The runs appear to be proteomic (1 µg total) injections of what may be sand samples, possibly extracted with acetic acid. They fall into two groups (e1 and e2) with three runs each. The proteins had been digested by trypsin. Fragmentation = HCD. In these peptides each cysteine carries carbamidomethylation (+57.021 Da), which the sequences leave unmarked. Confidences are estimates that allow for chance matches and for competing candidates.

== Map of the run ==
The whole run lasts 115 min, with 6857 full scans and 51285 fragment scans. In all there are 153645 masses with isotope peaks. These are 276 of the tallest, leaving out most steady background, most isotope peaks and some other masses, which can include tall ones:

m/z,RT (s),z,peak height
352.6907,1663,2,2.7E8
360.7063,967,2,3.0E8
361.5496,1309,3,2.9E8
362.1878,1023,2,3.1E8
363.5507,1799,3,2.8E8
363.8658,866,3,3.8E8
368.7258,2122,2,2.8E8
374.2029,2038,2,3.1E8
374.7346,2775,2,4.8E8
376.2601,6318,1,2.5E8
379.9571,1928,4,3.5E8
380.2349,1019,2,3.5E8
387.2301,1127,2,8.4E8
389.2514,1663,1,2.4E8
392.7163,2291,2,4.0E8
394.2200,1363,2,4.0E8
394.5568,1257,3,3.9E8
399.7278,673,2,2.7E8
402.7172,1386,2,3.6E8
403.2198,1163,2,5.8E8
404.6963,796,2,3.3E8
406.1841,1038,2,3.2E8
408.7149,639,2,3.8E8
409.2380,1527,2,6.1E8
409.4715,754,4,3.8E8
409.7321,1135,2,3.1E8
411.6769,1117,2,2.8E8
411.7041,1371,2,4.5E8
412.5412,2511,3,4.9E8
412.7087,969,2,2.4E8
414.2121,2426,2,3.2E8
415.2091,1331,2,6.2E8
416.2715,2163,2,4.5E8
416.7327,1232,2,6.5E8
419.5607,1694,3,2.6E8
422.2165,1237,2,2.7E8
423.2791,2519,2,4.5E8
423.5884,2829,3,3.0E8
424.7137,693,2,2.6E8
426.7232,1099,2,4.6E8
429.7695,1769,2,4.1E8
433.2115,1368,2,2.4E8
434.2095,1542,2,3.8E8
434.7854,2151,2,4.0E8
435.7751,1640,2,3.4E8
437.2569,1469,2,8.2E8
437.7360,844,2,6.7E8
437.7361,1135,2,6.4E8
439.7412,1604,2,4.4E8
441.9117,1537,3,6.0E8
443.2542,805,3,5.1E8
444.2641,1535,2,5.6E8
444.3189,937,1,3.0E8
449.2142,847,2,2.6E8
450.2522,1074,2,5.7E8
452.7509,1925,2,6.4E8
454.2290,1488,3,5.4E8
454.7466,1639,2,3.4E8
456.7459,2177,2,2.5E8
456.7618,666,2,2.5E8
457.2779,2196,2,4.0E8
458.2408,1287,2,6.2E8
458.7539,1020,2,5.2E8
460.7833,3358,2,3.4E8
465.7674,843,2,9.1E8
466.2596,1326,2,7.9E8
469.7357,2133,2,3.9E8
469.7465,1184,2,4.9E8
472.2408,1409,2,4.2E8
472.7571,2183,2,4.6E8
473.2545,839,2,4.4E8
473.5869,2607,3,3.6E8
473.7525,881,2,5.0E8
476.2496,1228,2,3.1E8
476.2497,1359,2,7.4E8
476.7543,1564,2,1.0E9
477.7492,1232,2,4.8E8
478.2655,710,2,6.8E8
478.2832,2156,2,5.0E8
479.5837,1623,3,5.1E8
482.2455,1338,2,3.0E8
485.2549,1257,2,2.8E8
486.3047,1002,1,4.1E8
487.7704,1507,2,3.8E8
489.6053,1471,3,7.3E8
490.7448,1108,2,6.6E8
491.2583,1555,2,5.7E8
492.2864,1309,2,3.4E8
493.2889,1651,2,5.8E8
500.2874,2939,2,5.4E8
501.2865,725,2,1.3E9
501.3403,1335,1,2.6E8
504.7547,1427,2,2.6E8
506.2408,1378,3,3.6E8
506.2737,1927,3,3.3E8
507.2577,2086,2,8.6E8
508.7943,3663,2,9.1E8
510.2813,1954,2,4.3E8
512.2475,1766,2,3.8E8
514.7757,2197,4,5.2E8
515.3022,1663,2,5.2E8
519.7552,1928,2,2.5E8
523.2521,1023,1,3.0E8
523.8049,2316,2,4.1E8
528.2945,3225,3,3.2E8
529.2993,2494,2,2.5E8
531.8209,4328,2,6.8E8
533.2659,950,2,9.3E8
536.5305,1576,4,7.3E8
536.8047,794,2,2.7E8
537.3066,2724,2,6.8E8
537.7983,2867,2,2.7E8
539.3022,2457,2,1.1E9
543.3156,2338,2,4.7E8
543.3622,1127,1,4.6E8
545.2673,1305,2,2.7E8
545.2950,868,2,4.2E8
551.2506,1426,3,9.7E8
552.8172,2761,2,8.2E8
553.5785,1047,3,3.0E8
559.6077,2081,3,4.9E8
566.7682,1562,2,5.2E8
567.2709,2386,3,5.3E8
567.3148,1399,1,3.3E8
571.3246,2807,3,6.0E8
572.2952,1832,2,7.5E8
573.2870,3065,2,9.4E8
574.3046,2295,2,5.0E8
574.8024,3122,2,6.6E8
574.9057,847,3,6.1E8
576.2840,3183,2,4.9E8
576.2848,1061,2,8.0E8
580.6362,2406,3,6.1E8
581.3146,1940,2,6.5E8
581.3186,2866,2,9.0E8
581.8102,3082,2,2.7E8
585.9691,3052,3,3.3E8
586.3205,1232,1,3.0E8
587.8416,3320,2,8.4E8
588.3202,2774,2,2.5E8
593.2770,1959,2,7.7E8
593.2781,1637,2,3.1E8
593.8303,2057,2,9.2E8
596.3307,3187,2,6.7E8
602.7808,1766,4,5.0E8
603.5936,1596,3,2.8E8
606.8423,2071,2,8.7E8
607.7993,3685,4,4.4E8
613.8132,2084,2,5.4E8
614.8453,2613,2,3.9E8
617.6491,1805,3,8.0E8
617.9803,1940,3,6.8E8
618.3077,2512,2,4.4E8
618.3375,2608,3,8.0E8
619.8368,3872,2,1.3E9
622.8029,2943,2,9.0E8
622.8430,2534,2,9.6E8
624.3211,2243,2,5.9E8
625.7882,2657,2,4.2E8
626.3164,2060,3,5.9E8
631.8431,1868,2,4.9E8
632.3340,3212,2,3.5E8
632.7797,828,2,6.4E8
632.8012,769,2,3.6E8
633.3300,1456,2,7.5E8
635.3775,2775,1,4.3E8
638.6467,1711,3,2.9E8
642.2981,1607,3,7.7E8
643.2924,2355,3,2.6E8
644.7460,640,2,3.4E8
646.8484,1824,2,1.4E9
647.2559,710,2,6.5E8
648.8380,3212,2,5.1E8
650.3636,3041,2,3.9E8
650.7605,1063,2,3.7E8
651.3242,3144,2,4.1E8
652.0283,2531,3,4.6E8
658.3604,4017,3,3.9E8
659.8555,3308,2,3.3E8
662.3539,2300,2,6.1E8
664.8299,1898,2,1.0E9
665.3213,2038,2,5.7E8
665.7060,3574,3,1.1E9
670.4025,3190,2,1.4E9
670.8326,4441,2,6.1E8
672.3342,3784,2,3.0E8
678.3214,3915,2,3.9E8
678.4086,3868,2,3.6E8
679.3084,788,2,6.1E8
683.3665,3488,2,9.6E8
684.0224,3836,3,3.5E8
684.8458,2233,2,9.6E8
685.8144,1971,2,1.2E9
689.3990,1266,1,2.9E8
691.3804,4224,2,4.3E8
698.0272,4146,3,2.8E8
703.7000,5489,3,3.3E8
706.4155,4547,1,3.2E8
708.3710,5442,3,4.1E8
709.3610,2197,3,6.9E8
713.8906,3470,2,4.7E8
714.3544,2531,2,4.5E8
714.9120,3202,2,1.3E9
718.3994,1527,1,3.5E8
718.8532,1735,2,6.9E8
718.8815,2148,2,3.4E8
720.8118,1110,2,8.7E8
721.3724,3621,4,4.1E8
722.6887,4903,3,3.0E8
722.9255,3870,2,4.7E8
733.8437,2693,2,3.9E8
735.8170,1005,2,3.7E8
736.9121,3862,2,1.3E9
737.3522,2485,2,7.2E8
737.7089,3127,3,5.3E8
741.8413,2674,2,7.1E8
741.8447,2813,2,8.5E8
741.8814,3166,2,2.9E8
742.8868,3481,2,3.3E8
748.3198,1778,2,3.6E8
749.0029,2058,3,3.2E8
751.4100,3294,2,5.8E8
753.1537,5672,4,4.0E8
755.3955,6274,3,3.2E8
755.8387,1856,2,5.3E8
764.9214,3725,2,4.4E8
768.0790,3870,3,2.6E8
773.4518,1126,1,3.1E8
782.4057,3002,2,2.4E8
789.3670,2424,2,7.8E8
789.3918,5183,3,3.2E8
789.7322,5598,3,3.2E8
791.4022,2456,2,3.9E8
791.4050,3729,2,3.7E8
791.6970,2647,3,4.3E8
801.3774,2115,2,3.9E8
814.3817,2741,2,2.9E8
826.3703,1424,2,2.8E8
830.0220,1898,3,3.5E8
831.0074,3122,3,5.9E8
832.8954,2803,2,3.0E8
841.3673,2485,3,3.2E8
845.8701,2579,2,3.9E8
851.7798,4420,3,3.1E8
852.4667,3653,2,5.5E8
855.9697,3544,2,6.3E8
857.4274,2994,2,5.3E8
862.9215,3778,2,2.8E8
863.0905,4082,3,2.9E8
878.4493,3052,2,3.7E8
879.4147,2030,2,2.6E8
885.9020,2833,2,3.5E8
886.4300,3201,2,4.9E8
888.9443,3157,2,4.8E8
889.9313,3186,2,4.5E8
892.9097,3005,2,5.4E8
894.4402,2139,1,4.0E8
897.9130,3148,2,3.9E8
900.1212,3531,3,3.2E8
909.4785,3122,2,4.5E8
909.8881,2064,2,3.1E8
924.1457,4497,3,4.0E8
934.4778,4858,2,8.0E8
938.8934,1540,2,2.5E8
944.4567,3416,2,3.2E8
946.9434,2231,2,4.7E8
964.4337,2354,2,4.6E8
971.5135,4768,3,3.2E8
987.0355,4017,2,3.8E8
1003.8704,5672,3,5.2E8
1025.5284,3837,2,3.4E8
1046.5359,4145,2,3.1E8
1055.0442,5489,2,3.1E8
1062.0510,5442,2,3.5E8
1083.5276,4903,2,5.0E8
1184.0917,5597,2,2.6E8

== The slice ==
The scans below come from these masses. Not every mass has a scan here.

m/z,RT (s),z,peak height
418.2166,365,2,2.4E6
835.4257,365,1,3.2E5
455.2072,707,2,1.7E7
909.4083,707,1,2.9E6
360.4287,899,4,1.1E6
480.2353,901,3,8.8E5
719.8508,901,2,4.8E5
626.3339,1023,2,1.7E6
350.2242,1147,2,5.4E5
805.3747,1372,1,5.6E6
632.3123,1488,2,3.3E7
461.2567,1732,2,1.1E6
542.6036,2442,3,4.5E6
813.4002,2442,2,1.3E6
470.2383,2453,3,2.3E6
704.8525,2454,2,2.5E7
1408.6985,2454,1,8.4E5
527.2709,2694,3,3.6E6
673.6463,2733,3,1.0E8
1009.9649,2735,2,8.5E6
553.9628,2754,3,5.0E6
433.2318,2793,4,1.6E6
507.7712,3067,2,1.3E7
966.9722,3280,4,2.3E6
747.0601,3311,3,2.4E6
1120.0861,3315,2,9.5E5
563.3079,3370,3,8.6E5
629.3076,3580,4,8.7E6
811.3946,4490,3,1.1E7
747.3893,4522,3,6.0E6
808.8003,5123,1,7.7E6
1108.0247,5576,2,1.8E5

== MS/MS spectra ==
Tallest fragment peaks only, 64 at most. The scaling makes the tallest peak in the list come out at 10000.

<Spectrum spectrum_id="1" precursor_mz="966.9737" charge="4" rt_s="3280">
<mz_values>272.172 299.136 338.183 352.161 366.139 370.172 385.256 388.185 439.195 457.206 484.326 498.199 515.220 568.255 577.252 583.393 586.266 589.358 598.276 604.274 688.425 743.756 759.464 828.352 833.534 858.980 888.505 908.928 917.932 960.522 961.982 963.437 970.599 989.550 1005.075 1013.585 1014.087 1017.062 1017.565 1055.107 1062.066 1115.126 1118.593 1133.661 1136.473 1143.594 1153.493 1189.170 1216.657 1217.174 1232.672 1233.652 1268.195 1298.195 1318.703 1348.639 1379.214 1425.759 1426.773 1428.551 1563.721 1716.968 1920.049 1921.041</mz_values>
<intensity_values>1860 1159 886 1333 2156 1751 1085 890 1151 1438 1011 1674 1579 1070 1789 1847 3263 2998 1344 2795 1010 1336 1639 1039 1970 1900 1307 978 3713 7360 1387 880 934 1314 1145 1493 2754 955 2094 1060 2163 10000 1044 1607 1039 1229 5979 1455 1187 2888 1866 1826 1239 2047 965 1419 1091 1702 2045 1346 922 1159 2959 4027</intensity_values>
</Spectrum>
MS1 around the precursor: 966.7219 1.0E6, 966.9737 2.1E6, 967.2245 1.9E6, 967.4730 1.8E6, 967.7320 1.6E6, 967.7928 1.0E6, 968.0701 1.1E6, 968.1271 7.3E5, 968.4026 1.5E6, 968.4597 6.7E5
Putative IDs: unidentified

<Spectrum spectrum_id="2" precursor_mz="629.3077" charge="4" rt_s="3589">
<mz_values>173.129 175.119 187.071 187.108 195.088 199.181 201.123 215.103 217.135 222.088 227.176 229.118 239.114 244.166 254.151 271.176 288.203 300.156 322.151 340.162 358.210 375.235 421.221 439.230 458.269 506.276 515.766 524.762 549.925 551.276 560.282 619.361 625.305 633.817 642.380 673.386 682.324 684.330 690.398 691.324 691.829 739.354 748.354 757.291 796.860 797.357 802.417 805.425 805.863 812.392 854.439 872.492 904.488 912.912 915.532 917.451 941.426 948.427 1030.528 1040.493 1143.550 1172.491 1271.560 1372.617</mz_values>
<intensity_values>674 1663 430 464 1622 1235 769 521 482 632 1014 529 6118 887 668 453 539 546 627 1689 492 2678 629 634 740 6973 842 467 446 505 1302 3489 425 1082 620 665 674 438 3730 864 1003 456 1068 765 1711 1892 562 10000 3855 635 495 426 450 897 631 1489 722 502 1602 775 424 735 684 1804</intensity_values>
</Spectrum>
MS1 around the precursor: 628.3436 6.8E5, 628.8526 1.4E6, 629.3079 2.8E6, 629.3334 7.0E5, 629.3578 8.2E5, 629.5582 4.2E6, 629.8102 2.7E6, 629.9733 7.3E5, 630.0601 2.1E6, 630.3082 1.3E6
Putative IDs:
  THTVTSGVAHGAFDNDVDALMSLR (confidence 0.99)
Fragment assignments: 173.129 -> TV-28 internal, 175.119 -> y1, 187.071 -> DA internal, 187.108 -> DV-28 internal, 195.088 -> HG internal, 201.123 -> TV internal, 215.103 -> DV internal, 239.114 -> b2, 271.176 -> y2-17, 288.203 -> y2, 300.156 -> DAL internal, 322.151 -> b3-18, 340.162 -> b3, 358.210 -> y3-17, 375.235 -> y3, 421.221 -> b4-18, 439.230 -> b4, 506.276 -> y4, 524.762 -> b11^2+, 551.276 -> b12-18^2+, 560.282 -> b12^2+, 619.361 -> y5, 633.817 -> b13^2+, 682.324 -> b14-18^2+, 684.330 -> b7, 690.398 -> y6, 691.324 -> b14^2+, 691.829 -> b14^2+ M+1, 748.354 -> b15^2+, 796.860 -> b16-18^2+, 797.357 -> b16-17^2+, 805.425 -> y7, 805.863 -> b16^2+, 854.439 -> b9, 904.488 -> y8, 912.912 -> b18^2+, 948.427 -> b19^2+

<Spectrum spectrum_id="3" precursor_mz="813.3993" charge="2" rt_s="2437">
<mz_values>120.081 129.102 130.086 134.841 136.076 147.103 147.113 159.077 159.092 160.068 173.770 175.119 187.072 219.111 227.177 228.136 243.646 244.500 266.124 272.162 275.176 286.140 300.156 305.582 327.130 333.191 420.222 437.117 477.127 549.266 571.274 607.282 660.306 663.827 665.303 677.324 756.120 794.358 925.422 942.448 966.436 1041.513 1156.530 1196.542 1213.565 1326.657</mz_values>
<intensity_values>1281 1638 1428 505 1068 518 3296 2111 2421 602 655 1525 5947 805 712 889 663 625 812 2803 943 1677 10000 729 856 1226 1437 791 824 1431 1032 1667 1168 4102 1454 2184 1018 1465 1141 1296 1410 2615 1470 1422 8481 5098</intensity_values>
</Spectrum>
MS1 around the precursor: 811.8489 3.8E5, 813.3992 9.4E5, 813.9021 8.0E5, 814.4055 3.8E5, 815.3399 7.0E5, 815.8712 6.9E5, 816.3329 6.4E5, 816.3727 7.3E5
Putative IDs:
  DAILGDVQHQESWK (confidence 0.99)
Fragment assignments: 129.102 -> y1-18, 130.086 -> y1-17, 147.113 -> y1, 159.077 -> a2, 159.092 -> imm W, 187.072 -> b2, 227.177 -> IL internal, 228.136 -> VQ internal, 266.124 -> QH internal, 272.162 -> a3, 286.140 -> LGD internal, 300.156 -> b3, 333.191 -> y2, 420.222 -> y3, 549.266 -> y4, 607.282 -> y10^2+, 660.306 -> y5-17, 663.827 -> y11^2+, 677.324 -> y5, 925.422 -> y7-17, 942.448 -> y7, 1041.513 -> y8, 1156.530 -> y9, 1196.542 -> y10-17, 1213.565 -> y10, 1326.657 -> y11

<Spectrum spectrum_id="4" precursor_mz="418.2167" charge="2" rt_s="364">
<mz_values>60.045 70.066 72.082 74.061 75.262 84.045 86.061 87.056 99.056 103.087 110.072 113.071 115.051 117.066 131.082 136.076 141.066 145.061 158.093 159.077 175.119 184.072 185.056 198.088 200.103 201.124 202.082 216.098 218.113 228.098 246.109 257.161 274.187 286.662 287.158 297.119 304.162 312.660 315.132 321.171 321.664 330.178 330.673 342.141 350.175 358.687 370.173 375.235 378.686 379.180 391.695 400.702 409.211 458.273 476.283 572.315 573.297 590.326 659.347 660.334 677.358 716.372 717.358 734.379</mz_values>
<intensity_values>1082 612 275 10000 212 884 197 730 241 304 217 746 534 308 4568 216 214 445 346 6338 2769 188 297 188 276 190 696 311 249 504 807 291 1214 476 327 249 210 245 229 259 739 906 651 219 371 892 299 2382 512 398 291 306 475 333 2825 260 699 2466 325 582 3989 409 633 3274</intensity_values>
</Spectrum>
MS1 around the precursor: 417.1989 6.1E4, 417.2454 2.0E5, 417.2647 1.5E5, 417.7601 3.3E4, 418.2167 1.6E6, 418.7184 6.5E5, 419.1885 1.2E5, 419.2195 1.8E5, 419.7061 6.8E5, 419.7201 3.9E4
Putative IDs:
  TGSNTTVR (confidence 0.99)
Fragment assignments: 60.045 -> imm S, 72.082 -> imm V, 74.061 -> a1, 87.056 -> imm N, 117.066 -> GS-28 internal, 131.082 -> a2, 141.066 -> b2-18, 145.061 -> GS internal, 158.093 -> y1-17, 159.077 -> b2, 175.119 -> y1, 184.072 -> SN-18 internal, 198.088 -> NT-18 internal, 201.124 -> TV internal, 202.082 -> SN internal, 216.098 -> NT internal, 218.113 -> a3, 228.098 -> b3-18, 246.109 -> b3, 257.161 -> y2-17, 274.187 -> y2, 286.662 -> y5-18^2+, 330.178 -> y6-18^2+, 330.673 -> y6-17^2+, 342.141 -> b4-18, 358.687 -> y7-18^2+, 375.235 -> y3, 409.211 -> precursor-18^2+, 458.273 -> y4-18, 476.283 -> y4, 572.315 -> y5-18, 573.297 -> y5-17, 590.326 -> y5, 659.347 -> y6-18, 660.334 -> y6-17, 677.358 -> y6, 716.372 -> y7-18, 717.358 -> y7-17, 734.379 -> y7

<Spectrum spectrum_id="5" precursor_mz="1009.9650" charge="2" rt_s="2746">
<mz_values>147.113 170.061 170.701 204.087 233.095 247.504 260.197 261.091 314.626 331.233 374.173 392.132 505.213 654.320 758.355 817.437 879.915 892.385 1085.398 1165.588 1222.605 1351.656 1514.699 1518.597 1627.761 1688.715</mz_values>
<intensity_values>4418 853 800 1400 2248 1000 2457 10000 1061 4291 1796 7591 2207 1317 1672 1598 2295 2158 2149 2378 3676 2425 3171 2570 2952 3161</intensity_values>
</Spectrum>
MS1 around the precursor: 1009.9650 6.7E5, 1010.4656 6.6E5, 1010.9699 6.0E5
Putative IDs:
  MEMLYEGPHDDEAAVAIK (confidence 0.99)
Fragment assignments: 147.113 -> y1, 233.095 -> a2, 260.197 -> y2, 261.091 -> b2, 331.233 -> y3, 374.173 -> EML internal, 392.132 -> b3, 505.213 -> b4, 879.915 -> y16^2+, 1165.588 -> y11, 1222.605 -> y12, 1351.656 -> y13, 1514.699 -> y14, 1518.597 -> b13, 1688.715 -> b15

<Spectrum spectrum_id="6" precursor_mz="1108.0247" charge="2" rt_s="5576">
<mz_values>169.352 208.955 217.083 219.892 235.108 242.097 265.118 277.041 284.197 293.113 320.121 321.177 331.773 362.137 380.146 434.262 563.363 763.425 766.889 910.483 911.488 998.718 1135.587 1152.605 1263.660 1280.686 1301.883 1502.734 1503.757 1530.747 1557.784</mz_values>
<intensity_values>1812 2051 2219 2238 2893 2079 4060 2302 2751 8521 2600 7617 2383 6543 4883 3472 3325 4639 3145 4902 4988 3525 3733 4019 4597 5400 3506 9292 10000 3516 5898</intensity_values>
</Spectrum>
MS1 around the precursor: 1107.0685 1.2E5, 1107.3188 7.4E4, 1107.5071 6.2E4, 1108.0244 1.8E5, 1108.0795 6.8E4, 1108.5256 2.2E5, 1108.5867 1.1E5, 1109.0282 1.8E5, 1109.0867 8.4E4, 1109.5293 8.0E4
Putative IDs:
  YESFMNYQELFSELLSSK (confidence 0.99)
Fragment assignments: 217.083 -> ES internal, 235.108 -> SF internal, 265.118 -> a2, 293.113 -> b2, 321.177 -> y3, 362.137 -> b3-18, 380.146 -> b3, 434.262 -> y4, 763.425 -> y7, 910.483 -> y8, 911.488 -> y8 M+1, 1135.587 -> y10-17, 1152.605 -> y10, 1263.660 -> y11-17, 1280.686 -> y11, 1557.784 -> y13

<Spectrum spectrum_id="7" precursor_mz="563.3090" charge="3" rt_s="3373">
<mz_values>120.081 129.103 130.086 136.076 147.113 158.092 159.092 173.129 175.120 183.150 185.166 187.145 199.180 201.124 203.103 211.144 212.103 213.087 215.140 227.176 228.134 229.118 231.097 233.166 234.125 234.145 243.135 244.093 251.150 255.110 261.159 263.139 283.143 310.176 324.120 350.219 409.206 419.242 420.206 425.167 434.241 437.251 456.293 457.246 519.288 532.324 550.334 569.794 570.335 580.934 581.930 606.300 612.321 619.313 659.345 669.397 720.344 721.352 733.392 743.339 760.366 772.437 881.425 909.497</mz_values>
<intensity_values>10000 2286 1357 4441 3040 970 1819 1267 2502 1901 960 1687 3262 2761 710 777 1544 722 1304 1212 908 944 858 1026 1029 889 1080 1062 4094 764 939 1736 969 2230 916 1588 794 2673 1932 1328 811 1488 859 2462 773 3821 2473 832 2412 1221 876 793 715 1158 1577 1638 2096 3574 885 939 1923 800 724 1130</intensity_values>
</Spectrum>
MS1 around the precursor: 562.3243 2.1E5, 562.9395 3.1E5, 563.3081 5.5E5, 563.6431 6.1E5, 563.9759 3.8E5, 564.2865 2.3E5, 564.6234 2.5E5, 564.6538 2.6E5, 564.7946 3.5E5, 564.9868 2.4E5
Putative IDs:
  LHVSIPNEEVLFYK (confidence 0.99)
Fragment assignments: 120.081 -> imm F, 129.103 -> y1-18, 130.086 -> y1-17, 136.076 -> imm Y, 147.113 -> y1, 173.129 -> SI-28 internal, 183.150 -> IP-28 internal, 201.124 -> SI internal, 211.144 -> IP internal, 212.103 -> PN internal, 229.118 -> EV internal, 233.166 -> LF-28 internal, 244.093 -> NE internal, 251.150 -> b2, 261.159 -> LF internal, 310.176 -> y2, 350.219 -> b3, 419.242 -> b4-18, 437.251 -> b4, 457.246 -> y3, 532.324 -> b5-18, 550.334 -> b5, 569.794 -> y9^2+, 570.335 -> y4, 669.397 -> y5

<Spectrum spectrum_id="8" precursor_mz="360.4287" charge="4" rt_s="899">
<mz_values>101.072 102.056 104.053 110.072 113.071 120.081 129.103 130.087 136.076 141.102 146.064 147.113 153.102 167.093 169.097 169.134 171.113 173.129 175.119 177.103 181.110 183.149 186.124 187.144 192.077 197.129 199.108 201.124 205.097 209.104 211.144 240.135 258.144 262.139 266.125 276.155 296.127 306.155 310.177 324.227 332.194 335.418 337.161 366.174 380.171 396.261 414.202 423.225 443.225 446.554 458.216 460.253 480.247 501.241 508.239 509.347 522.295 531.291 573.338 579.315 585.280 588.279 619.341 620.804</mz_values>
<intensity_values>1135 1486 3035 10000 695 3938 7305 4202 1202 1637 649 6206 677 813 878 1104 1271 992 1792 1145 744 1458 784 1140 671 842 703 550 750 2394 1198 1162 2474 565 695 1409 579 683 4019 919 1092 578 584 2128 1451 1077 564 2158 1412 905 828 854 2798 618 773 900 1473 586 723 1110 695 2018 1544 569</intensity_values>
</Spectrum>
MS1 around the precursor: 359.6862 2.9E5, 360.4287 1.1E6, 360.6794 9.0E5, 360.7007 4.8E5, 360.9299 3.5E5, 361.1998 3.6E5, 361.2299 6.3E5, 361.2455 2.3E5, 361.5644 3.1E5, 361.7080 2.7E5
Putative IDs:
  TPAHQMGHVGFEK (confidence 0.99)
Fragment assignments: 101.072 -> imm Q, 102.056 -> imm E, 104.053 -> imm M, 110.072 -> imm H, 120.081 -> imm F, 129.103 -> y1-18, 130.087 -> y1-17, 141.102 -> PA-28 internal, 147.113 -> y1, 169.097 -> PA internal, 171.113 -> a2, 177.103 -> GF-28 internal, 181.110 -> AH-28 internal, 199.108 -> b2, 205.097 -> GF internal, 209.104 -> AH internal, 258.144 -> y2-18, 266.125 -> HQ internal, 276.155 -> y2, 306.155 -> PAH internal, 337.161 -> AHQ internal, 414.202 -> y11^3+, 423.225 -> y3, 446.554 -> y12^3+, 480.247 -> y4, 508.239 -> y9-17^2+, 579.315 -> y5, 585.280 -> y10^2+, 620.804 -> y11^2+

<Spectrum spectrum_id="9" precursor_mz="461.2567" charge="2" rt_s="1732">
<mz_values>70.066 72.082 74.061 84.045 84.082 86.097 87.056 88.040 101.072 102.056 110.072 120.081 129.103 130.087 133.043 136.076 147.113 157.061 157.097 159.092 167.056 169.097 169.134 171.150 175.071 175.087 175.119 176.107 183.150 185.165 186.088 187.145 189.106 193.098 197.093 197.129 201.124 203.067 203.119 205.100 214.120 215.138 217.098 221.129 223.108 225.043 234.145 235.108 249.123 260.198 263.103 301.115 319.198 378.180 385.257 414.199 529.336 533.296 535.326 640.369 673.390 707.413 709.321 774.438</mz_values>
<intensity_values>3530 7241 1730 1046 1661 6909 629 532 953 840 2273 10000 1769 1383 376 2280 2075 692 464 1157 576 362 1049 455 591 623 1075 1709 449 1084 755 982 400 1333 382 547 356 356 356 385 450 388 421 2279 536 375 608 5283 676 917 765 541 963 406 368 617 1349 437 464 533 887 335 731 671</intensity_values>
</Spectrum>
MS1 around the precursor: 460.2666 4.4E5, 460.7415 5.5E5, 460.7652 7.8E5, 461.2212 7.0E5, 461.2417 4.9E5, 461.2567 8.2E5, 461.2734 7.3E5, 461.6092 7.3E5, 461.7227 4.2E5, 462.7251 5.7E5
Putative IDs:
  FTNADLIK (confidence 0.95)
Fragment assignments: 74.061 -> imm T, 84.082 -> imm K-17, 86.097 -> imm L/I, 87.056 -> imm N, 88.040 -> imm D, 120.081 -> imm F, 129.103 -> y1-18, 130.087 -> y1-17, 147.113 -> y1, 221.129 -> a2, 249.123 -> b2, 260.198 -> y2, 301.115 -> NAD internal, 414.199 -> NADL internal, 673.390 -> y6, 774.438 -> y7

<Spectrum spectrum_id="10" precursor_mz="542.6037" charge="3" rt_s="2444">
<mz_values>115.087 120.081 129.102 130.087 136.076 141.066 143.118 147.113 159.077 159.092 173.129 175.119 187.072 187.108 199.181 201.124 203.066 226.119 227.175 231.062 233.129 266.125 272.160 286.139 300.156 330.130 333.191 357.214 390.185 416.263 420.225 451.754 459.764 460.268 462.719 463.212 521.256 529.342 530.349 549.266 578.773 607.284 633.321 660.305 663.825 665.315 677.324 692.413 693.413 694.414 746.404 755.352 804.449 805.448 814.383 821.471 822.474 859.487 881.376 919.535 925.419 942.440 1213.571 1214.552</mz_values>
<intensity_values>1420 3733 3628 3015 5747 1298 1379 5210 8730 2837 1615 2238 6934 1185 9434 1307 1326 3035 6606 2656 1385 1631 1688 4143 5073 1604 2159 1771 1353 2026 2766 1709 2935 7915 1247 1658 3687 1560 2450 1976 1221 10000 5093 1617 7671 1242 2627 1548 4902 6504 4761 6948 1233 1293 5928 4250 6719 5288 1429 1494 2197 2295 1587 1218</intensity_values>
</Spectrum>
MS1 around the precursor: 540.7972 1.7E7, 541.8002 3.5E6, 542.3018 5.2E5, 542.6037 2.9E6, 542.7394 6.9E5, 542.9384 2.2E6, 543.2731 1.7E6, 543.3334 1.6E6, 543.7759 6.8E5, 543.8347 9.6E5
The same neutral mass as scan 3, in a different charge state and at about the same time. Shared peaks include scan 3's y2, y3, y4, y5, y7, y10, y10^2+ and y11^2+.
Putative IDs:
  DAILGDVQHQESWK (confidence 0.99)
Fragment assignments: 129.102 -> y1-18, 130.087 -> y1-17, 147.113 -> y1, 159.077 -> a2, 159.092 -> imm W, 187.072 -> b2, 272.160 -> a3, 286.139 -> LGD internal, 300.156 -> b3, 333.191 -> y2, 420.225 -> y3, 462.719 -> y7-18^2+, 463.212 -> y7-17^2+, 521.256 -> y8^2+, 549.266 -> y4, 578.773 -> y9^2+, 607.284 -> y10^2+, 660.305 -> y5-17, 663.825 -> y11^2+, 677.324 -> y5, 814.383 -> y6, 925.419 -> y7-17, 942.440 -> y7, 1213.571 -> y10

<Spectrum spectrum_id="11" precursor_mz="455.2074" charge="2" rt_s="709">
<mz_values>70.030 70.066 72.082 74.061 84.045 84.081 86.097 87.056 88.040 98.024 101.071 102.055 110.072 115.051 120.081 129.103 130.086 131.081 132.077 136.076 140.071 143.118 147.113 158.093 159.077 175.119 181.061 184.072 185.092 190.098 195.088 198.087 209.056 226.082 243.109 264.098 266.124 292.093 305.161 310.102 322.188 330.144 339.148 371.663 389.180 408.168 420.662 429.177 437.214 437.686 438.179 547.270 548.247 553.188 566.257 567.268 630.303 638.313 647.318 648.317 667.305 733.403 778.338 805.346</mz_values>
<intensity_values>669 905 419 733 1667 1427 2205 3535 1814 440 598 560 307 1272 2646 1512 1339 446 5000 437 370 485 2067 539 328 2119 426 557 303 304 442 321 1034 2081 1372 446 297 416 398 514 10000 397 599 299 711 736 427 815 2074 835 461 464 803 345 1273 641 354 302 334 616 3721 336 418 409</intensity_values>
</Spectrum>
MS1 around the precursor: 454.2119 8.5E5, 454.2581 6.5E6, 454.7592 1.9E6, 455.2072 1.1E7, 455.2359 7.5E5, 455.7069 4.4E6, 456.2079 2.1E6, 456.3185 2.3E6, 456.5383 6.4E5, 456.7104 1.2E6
Putative IDs:
  NQTEDFR (confidence 0.99)
Fragment assignments: 74.061 -> imm T, 84.045 -> imm E-18, 87.056 -> a1, 88.040 -> imm D, 101.071 -> imm Q, 102.055 -> imm E, 120.081 -> imm F, 158.093 -> y1-17, 175.119 -> y1, 226.082 -> b2-17, 243.109 -> b2, 305.161 -> y2-17, 322.188 -> y2, 389.180 -> y6-18^2+, 437.214 -> y3, 548.247 -> y4-18, 566.257 -> y4, 667.305 -> y5, 778.338 -> y6-17

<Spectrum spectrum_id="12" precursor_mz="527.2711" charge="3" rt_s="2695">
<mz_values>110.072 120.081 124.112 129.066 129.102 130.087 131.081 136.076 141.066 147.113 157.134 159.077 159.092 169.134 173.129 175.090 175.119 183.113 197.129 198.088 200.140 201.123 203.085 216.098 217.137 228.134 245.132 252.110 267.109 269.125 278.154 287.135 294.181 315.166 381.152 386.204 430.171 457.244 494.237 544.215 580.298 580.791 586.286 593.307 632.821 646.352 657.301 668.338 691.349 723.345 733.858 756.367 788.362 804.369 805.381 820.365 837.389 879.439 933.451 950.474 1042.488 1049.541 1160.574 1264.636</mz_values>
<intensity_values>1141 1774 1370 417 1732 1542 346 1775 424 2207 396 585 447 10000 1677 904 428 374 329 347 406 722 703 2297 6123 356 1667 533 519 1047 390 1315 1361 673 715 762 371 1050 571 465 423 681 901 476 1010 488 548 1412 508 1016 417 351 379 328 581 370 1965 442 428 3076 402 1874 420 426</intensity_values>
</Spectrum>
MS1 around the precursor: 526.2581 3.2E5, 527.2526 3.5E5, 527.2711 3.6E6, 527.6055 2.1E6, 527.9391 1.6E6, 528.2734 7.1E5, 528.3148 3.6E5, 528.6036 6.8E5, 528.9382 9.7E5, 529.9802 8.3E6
Putative IDs:
  LMASQVLNHEYFK (confidence 0.99)
Fragment assignments: 110.072 -> imm H, 120.081 -> imm F, 129.102 -> y1-18, 130.087 -> y1-17, 131.081 -> AS-28 internal, 136.076 -> imm Y, 141.066 -> AS-18 internal, 147.113 -> y1, 159.077 -> AS internal, 175.090 -> MA-28 internal, 198.088 -> SQ-18 internal, 200.140 -> QV-28 internal, 203.085 -> MA internal, 216.098 -> SQ internal, 217.137 -> a2, 228.134 -> QV internal, 245.132 -> b2, 252.110 -> NH internal, 267.109 -> HE internal, 269.125 -> ASQ-18 internal, 287.135 -> ASQ internal, 294.181 -> y2, 315.166 -> SQV internal, 381.152 -> NHE internal, 386.204 -> ASQV internal, 430.171 -> HEY internal, 457.244 -> y3, 494.237 -> LNHE internal, 544.215 -> NHEY internal, 580.298 -> y9-18^2+, 580.791 -> y9-17^2+, 586.286 -> y4, 632.821 -> y10^2+, 668.338 -> y11^2+, 723.345 -> y5, 733.858 -> y12^2+, 820.365 -> y6-17, 837.389 -> y6, 933.451 -> y7-17, 950.474 -> y7, 1049.541 -> y8, 1160.574 -> y9-17, 1264.636 -> y10

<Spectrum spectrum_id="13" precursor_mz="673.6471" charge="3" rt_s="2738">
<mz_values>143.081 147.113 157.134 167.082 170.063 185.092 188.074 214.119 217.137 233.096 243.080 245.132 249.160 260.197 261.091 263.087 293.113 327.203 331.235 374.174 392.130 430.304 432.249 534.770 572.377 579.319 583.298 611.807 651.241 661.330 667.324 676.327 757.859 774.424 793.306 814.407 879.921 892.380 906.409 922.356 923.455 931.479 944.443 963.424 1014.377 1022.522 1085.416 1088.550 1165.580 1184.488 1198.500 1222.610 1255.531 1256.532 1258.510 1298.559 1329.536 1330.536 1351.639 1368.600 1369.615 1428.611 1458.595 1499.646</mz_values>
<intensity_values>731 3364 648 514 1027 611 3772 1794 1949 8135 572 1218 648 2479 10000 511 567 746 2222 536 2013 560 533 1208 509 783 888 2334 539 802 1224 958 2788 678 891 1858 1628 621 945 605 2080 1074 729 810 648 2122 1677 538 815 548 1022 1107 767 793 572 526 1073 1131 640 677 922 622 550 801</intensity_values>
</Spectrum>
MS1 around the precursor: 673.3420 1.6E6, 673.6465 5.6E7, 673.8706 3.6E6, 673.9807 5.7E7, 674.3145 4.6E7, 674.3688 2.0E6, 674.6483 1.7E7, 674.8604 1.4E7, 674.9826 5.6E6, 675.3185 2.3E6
The same neutral mass as scan 5, at another charge and at about the same time. Recurring here: that scan's b3, y1, y2, y3, y11, y12, y13 and y16^2+.
Putative IDs:
  MEMLYEGPHDDEAAVAIK (confidence 0.99)
Fragment assignments: 143.081 -> AA internal, 147.113 -> y1, 217.137 -> ML-28 internal, 233.096 -> a2, 243.080 -> b2-18, 245.132 -> ML internal, 260.197 -> y2, 261.091 -> b2, 293.113 -> YE internal, 331.235 -> y3, 374.174 -> EML internal, 392.130 -> b3, 430.304 -> y4, 534.770 -> y10^2+, 572.377 -> y6, 583.298 -> y11^2+, 611.807 -> y12^2+, 667.324 -> y13-18^2+, 676.327 -> y13^2+, 757.859 -> y14^2+, 814.407 -> y15^2+, 879.921 -> y16^2+, 931.479 -> y9, 944.443 -> y17^2+, 1165.580 -> y11, 1222.610 -> y12, 1351.639 -> y13

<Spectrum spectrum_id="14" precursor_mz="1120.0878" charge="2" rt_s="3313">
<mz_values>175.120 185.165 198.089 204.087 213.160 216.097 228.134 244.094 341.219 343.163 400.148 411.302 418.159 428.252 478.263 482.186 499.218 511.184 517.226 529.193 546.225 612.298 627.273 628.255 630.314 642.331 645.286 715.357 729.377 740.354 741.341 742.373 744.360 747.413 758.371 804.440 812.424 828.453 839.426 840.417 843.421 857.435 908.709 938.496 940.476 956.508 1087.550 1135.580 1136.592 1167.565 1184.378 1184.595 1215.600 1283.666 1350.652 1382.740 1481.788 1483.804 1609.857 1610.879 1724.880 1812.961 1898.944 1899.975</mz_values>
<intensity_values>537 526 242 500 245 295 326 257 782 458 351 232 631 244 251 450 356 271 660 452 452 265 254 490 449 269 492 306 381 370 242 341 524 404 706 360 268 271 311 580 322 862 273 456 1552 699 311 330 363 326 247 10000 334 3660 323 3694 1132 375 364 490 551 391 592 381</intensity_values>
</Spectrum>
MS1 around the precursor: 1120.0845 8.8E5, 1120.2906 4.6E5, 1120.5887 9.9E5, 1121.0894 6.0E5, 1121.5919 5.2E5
Putative IDs:
  LVQSSDQVVVPFPTTYTTTR (confidence 0.99)
Fragment assignments: 175.120 -> y1, 185.165 -> a2, 198.089 -> QS-18 internal, 213.160 -> b2, 216.097 -> QS internal, 228.134 -> VQ internal, 244.094 -> DQ internal, 341.219 -> b3, 343.163 -> DQV internal, 418.159 -> QSSD internal, 428.252 -> b4, 478.263 -> y4, 612.298 -> b6-18, 630.314 -> b6, 642.331 -> y11^2+, 740.354 -> b7-18, 741.341 -> b7-17, 742.373 -> y6, 758.371 -> b7, 839.426 -> b8-18, 840.417 -> b8-17, 843.421 -> y7, 857.435 -> b8, 938.496 -> b9-18, 940.476 -> y8, 956.508 -> b9, 1087.550 -> y9, 1167.565 -> y10-17, 1184.595 -> y10, 1283.666 -> y11, 1382.740 -> y12, 1481.788 -> y13, 1609.857 -> y14, 1724.880 -> y15, 1898.944 -> y17

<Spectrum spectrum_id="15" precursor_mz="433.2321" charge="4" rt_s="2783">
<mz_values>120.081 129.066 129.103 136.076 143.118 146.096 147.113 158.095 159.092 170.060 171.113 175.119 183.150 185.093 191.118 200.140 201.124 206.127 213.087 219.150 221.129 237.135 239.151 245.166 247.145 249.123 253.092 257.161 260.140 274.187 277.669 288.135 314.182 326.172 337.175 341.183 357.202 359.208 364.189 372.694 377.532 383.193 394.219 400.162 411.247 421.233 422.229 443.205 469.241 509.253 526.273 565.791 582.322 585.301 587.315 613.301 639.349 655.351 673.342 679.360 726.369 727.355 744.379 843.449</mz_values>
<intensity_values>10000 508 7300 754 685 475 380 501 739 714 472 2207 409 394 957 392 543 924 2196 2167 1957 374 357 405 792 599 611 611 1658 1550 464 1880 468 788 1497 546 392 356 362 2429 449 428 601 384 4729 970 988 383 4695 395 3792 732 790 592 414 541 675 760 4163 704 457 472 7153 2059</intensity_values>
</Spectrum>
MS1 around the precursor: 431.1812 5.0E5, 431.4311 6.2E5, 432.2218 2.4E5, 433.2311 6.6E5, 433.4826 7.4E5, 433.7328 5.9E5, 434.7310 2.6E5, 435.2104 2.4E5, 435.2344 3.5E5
Putative IDs:
  GAKPDIGTFVAFDHVR (confidence 0.99)
Fragment assignments: 120.081 -> imm F, 129.066 -> b2, 143.118 -> IG-28 internal, 158.095 -> y1-17, 171.113 -> IG internal, 175.119 -> y1, 185.093 -> PD-28 internal, 200.140 -> AK internal, 206.127 -> y3^2+, 213.087 -> PD internal, 219.150 -> FV-28 internal, 221.129 -> TF-28 internal, 237.135 -> HV internal, 239.151 -> b3-18, 247.145 -> FV internal, 249.123 -> TF internal, 253.092 -> DH internal, 257.161 -> b3, 274.187 -> y2, 326.172 -> PDI internal, 337.175 -> y5^2+, 341.183 -> KPD internal, 372.694 -> y6^2+, 383.193 -> PDIG internal, 394.219 -> y3-17, 400.162 -> FDH internal, 411.247 -> y3, 422.229 -> y7^2+, 469.241 -> b5, 509.253 -> y4-17, 526.273 -> y4, 565.791 -> y10-18^2+, 582.322 -> b6, 639.349 -> b7, 673.342 -> y5, 726.369 -> y6-18, 727.355 -> y6-17, 744.379 -> y6, 843.449 -> y7

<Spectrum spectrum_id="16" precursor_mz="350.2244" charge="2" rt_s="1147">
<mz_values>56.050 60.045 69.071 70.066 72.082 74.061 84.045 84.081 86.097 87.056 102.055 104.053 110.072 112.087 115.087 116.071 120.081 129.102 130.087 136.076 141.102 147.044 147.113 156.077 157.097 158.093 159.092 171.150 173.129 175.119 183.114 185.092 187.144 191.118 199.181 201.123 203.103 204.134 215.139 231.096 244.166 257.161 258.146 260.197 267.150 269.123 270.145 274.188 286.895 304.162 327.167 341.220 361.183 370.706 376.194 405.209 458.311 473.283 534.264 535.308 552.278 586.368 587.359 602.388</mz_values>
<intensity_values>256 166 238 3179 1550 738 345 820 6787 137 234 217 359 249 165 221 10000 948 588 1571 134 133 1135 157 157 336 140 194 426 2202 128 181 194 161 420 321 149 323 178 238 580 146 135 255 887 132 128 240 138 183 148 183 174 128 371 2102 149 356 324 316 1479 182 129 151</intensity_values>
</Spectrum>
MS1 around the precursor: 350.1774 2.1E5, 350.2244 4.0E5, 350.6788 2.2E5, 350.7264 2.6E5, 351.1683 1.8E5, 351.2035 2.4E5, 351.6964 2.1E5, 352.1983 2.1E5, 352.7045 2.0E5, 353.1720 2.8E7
Putative IDs:
  PSAALLK (confidence 0.60)
Fragment assignments: 60.045 -> imm S, 70.066 -> imm P, 84.081 -> imm K-17, 86.097 -> imm L/I, 129.102 -> y1-18, 130.087 -> y1-17, 147.113 -> y1, 157.097 -> a2, 185.092 -> b2, 260.197 -> y2, 327.167 -> b4, 341.220 -> precursor-18^2+, 602.388 -> y6

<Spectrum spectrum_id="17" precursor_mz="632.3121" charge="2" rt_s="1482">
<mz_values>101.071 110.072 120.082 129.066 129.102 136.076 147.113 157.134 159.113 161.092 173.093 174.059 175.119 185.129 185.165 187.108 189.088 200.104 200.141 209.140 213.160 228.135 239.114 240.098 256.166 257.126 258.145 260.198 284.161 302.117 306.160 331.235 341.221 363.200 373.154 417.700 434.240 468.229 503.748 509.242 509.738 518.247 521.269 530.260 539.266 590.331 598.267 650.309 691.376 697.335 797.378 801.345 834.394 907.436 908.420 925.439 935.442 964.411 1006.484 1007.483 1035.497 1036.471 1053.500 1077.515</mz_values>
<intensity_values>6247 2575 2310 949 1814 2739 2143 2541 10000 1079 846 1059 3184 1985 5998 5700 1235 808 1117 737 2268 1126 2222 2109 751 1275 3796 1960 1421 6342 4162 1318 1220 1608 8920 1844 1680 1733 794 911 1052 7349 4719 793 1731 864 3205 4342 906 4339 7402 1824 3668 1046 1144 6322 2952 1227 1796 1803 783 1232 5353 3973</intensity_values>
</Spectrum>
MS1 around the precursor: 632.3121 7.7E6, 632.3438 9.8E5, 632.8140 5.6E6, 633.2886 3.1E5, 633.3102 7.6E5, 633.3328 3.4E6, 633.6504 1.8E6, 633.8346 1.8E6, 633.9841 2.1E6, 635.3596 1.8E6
Putative IDs:
  SVAATHVYEMR (confidence 0.99)
Fragment assignments: 110.072 -> imm H, 136.076 -> imm Y, 159.113 -> a2, 175.119 -> y1, 187.108 -> b2, 258.145 -> b3, 306.160 -> y2, 417.700 -> y6^2+, 468.229 -> y7^2+, 503.748 -> y8^2+, 530.260 -> y9-18^2+, 539.266 -> y9^2+, 598.267 -> y4, 697.335 -> y5, 834.394 -> y6, 935.442 -> y7, 1006.484 -> y8, 1007.483 -> y8 M+1, 1077.515 -> y9

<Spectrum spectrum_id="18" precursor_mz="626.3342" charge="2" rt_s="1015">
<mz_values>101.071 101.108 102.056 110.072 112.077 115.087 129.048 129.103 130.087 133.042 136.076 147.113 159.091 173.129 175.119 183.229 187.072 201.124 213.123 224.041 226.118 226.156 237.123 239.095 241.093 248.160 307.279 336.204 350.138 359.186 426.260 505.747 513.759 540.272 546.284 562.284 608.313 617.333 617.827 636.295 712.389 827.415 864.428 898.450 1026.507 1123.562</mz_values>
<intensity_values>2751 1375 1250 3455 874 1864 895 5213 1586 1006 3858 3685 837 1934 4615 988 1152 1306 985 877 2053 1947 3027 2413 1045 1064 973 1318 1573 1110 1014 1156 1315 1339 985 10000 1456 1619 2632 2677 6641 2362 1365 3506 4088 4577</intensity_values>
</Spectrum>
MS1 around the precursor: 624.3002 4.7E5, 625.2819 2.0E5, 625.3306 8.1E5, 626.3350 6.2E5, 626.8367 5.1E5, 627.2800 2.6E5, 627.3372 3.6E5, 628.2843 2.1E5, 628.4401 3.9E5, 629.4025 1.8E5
Putative IDs:
  KPQADHWLTR (confidence 0.99)
Fragment assignments: 101.071 -> imm Q, 101.108 -> a1, 110.072 -> imm H, 159.091 -> imm W, 175.119 -> y1, 187.072 -> AD internal, 226.118 -> PQ internal, 226.156 -> b2, 336.204 -> b3-18, 513.759 -> y8^2+, 540.272 -> b5, 562.284 -> y9^2+, 617.333 -> precursor-18^2+, 617.827 -> precursor-17^2+, 712.389 -> y5, 827.415 -> y6, 898.450 -> y7, 1026.507 -> y8, 1123.562 -> y9

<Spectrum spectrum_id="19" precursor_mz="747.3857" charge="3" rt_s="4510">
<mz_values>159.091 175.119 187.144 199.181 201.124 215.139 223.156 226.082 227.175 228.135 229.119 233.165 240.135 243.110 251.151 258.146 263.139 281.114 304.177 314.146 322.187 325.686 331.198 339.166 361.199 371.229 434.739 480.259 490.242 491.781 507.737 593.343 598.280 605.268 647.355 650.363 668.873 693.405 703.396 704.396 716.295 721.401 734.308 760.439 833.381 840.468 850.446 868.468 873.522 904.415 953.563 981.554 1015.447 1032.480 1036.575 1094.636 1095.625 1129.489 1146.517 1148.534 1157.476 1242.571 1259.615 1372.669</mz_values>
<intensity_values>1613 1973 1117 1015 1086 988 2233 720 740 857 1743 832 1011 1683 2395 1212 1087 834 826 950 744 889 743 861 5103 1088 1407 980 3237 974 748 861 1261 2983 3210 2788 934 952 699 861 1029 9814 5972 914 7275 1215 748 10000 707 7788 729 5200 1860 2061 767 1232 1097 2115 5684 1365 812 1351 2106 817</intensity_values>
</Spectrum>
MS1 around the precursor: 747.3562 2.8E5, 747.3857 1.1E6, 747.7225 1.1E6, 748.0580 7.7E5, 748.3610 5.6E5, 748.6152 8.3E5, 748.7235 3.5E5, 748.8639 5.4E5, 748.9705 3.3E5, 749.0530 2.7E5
Putative IDs:
  HIATGLGAFLLNQAVEDEWR (confidence 0.99)
Fragment assignments: 159.091 -> imm W, 175.119 -> y1, 199.181 -> LL-28 internal, 201.124 -> VE-28 internal, 223.156 -> a2, 227.175 -> LL internal, 228.135 -> LN internal, 229.119 -> VE internal, 243.110 -> NQ internal, 251.151 -> b2, 304.177 -> b3-18, 314.146 -> NQA internal, 322.187 -> b3, 325.686 -> b7^2+, 361.199 -> y2, 434.739 -> b9^2+, 480.259 -> b5, 490.242 -> y3, 507.737 -> y8-18^2+, 593.343 -> b6, 605.268 -> y4, 650.363 -> b7, 668.873 -> b13^2+, 693.405 -> a8, 703.396 -> b8-18, 704.396 -> b14^2+, 716.295 -> y5-18, 721.401 -> b8, 734.308 -> y5, 833.381 -> y6, 868.468 -> b9, 904.415 -> y7, 953.563 -> a10, 981.554 -> b10, 1015.447 -> y8-17, 1032.480 -> y8, 1094.636 -> b11, 1129.489 -> y9-17, 1146.517 -> y9, 1242.571 -> y10-17, 1259.615 -> y10

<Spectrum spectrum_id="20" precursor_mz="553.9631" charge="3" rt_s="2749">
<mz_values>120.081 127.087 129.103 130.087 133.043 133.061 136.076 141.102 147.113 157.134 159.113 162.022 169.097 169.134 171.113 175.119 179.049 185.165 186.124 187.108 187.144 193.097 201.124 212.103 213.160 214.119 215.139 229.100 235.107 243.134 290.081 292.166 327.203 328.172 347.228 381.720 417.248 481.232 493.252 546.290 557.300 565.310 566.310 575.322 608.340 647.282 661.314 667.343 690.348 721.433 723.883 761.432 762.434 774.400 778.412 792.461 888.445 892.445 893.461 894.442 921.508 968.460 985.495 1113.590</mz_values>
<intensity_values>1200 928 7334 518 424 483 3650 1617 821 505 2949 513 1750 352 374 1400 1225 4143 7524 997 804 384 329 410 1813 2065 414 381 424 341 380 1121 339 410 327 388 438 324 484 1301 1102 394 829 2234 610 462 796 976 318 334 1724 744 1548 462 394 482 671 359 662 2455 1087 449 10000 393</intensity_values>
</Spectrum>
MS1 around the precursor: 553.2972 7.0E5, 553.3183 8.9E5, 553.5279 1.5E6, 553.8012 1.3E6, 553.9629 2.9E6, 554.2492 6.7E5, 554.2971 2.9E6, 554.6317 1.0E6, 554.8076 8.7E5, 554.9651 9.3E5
Putative IDs:
  NVLGYKPNLDELER (confidence 0.99)
Fragment assignments: 136.076 -> imm Y, 171.113 -> LG internal, 175.119 -> y1, 185.165 -> VL-28 internal, 186.124 -> a2, 212.103 -> PN internal, 213.160 -> VL internal, 214.119 -> b2, 215.139 -> EL-28 internal, 243.134 -> EL internal, 292.166 -> YK internal, 327.203 -> b3, 417.248 -> y3, 493.252 -> y8^2+, 546.290 -> y4, 557.300 -> y9^2+, 661.314 -> y5, 667.343 -> y11^2+, 723.883 -> y12^2+, 774.400 -> y6, 888.445 -> y7, 968.460 -> y8-17, 985.495 -> y8, 1113.590 -> y9

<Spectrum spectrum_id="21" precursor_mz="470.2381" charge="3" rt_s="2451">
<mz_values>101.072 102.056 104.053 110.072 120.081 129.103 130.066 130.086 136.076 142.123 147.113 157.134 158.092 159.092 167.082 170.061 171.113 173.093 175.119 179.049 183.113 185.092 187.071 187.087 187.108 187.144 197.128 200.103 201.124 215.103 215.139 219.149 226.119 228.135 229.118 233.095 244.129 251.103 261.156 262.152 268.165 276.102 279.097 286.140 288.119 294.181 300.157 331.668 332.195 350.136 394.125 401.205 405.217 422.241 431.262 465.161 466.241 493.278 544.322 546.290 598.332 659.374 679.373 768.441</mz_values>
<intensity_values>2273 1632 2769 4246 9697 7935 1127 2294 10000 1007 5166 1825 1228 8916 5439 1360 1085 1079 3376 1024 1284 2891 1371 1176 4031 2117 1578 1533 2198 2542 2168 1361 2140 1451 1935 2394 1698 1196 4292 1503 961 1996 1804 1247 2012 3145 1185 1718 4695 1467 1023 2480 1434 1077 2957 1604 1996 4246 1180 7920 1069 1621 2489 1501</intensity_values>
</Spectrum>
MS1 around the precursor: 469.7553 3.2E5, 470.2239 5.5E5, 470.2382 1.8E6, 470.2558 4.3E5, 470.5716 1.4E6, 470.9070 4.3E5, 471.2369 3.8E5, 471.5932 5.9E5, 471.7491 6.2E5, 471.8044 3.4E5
Putative IDs:
  LTADYDALDVANK (confidence 0.99)
Fragment assignments: 129.103 -> y1-18, 130.086 -> y1-17, 136.076 -> imm Y, 147.113 -> y1, 187.144 -> a2, 197.128 -> b2-18, 215.139 -> b2, 244.129 -> y2-17, 261.156 -> y2, 268.165 -> b3-18, 286.140 -> DVA internal, 288.119 -> TAD internal, 300.157 -> DAL internal, 332.195 -> y3, 350.136 -> ADY internal, 394.125 -> DYD internal, 401.205 -> b4, 431.262 -> y4, 465.161 -> ADYD internal, 546.290 -> y5, 659.374 -> y6

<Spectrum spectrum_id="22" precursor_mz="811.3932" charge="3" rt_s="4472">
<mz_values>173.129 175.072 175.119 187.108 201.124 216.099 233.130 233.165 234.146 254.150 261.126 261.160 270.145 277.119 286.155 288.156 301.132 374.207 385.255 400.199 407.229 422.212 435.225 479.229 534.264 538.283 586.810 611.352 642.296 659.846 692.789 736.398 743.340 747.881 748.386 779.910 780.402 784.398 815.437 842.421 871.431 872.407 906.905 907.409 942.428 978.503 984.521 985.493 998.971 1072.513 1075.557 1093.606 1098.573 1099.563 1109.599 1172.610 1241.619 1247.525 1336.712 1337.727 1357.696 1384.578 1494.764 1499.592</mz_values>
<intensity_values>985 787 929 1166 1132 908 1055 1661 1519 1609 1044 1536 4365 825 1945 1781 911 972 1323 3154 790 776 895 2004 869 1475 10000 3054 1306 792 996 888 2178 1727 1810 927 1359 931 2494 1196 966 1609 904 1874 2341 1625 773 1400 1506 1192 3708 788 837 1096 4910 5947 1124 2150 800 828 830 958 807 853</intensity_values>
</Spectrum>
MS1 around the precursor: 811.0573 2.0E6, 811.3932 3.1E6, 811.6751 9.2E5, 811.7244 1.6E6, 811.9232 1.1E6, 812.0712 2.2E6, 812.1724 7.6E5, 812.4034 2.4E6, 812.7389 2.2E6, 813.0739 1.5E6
Putative IDs:
  SSLFLASLLDHGGCMVTYGGMSK with an M+1 precursor (confidence 0.99)
Fragment assignments: 175.072 -> b2, 234.146 -> y2, 270.145 -> b3-18, 288.156 -> b3, 407.229 -> a4, 422.212 -> y4, 435.225 -> b4, 479.229 -> y5, 642.296 -> y6, 692.789 -> y13^2+, 743.340 -> y7, 842.421 -> y8, 906.905 -> y17^2+, 907.409 -> y17^2+ M+1, 942.428 -> y18^2+, 998.971 -> y19^2+, 1072.513 -> y20^2+, 1247.525 -> y12, 1384.578 -> y13, 1499.592 -> y14

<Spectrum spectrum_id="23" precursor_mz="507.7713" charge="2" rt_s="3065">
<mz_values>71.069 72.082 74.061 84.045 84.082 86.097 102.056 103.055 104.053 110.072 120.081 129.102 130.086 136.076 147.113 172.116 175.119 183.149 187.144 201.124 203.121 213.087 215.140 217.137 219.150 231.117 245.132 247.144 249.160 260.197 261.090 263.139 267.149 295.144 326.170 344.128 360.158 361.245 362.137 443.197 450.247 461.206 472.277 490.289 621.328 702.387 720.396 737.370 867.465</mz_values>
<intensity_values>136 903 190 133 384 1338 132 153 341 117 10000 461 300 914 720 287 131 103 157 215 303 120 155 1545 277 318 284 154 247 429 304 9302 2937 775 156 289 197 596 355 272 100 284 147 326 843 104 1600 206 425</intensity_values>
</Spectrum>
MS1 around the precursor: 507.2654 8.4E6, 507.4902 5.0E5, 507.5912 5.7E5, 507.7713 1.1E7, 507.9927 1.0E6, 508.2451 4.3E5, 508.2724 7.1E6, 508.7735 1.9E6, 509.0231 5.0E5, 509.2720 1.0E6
Putative IDs:
  FFVMETLK (confidence 0.99)
Fragment assignments: 72.082 -> imm V, 74.061 -> imm T, 84.045 -> imm E-18, 84.082 -> imm K-17, 86.097 -> imm L/I, 102.056 -> imm E, 104.053 -> imm M, 120.081 -> imm F, 129.102 -> y1-18, 130.086 -> y1-17, 147.113 -> y1, 187.144 -> TL-28 internal, 203.121 -> VM-28 internal, 215.140 -> TL internal, 219.150 -> FV-28 internal, 231.117 -> VM internal, 247.144 -> FV internal, 260.197 -> y2, 261.090 -> ME internal, 267.149 -> a2, 295.144 -> b2, 344.128 -> MET-18 internal, 360.158 -> VME internal, 361.245 -> y3, 362.137 -> MET internal, 461.206 -> VMET internal, 472.277 -> y4-18, 490.289 -> y4, 621.328 -> y5, 702.387 -> y6-18, 720.396 -> y6, 867.465 -> y7

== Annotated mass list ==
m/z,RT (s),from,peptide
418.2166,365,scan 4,TGSNTTVR
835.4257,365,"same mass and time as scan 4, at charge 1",TGSNTTVR
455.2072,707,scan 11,NQTEDFR
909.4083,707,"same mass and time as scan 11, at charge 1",NQTEDFR
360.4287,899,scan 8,TPAHQMGHVGFEK
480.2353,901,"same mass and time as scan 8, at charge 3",TPAHQMGHVGFEK
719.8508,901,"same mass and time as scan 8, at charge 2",TPAHQMGHVGFEK
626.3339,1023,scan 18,KPQADHWLTR
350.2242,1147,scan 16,PSAALLK (uncertain)
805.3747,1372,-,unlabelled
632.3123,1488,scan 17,SVAATHVYEMR
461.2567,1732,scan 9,FTNADLIK
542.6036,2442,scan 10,DAILGDVQHQESWK
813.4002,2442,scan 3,DAILGDVQHQESWK
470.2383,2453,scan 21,LTADYDALDVANK
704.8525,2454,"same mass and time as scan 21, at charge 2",LTADYDALDVANK
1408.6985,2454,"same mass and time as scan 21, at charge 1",LTADYDALDVANK
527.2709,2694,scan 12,LMASQVLNHEYFK
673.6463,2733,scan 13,MEMLYEGPHDDEAAVAIK
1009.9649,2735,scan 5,MEMLYEGPHDDEAAVAIK
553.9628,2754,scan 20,NVLGYKPNLDELER
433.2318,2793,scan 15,GAKPDIGTFVAFDHVR
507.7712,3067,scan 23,FFVMETLK
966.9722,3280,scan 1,unlabelled
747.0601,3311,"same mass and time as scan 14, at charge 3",LVQSSDQVVVPFPTTYTTTR
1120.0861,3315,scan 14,LVQSSDQVVVPFPTTYTTTR
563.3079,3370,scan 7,LHVSIPNEEVLFYK
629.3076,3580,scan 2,THTVTSGVAHGAFDNDVDALMSLR
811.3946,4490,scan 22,SSLFLASLLDHGGCMVTYGGMSK with an M+1 precursor
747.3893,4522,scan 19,HIATGLGAFLLNQAVEDEWR
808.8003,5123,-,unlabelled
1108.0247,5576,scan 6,YESFMNYQELFSELLSSK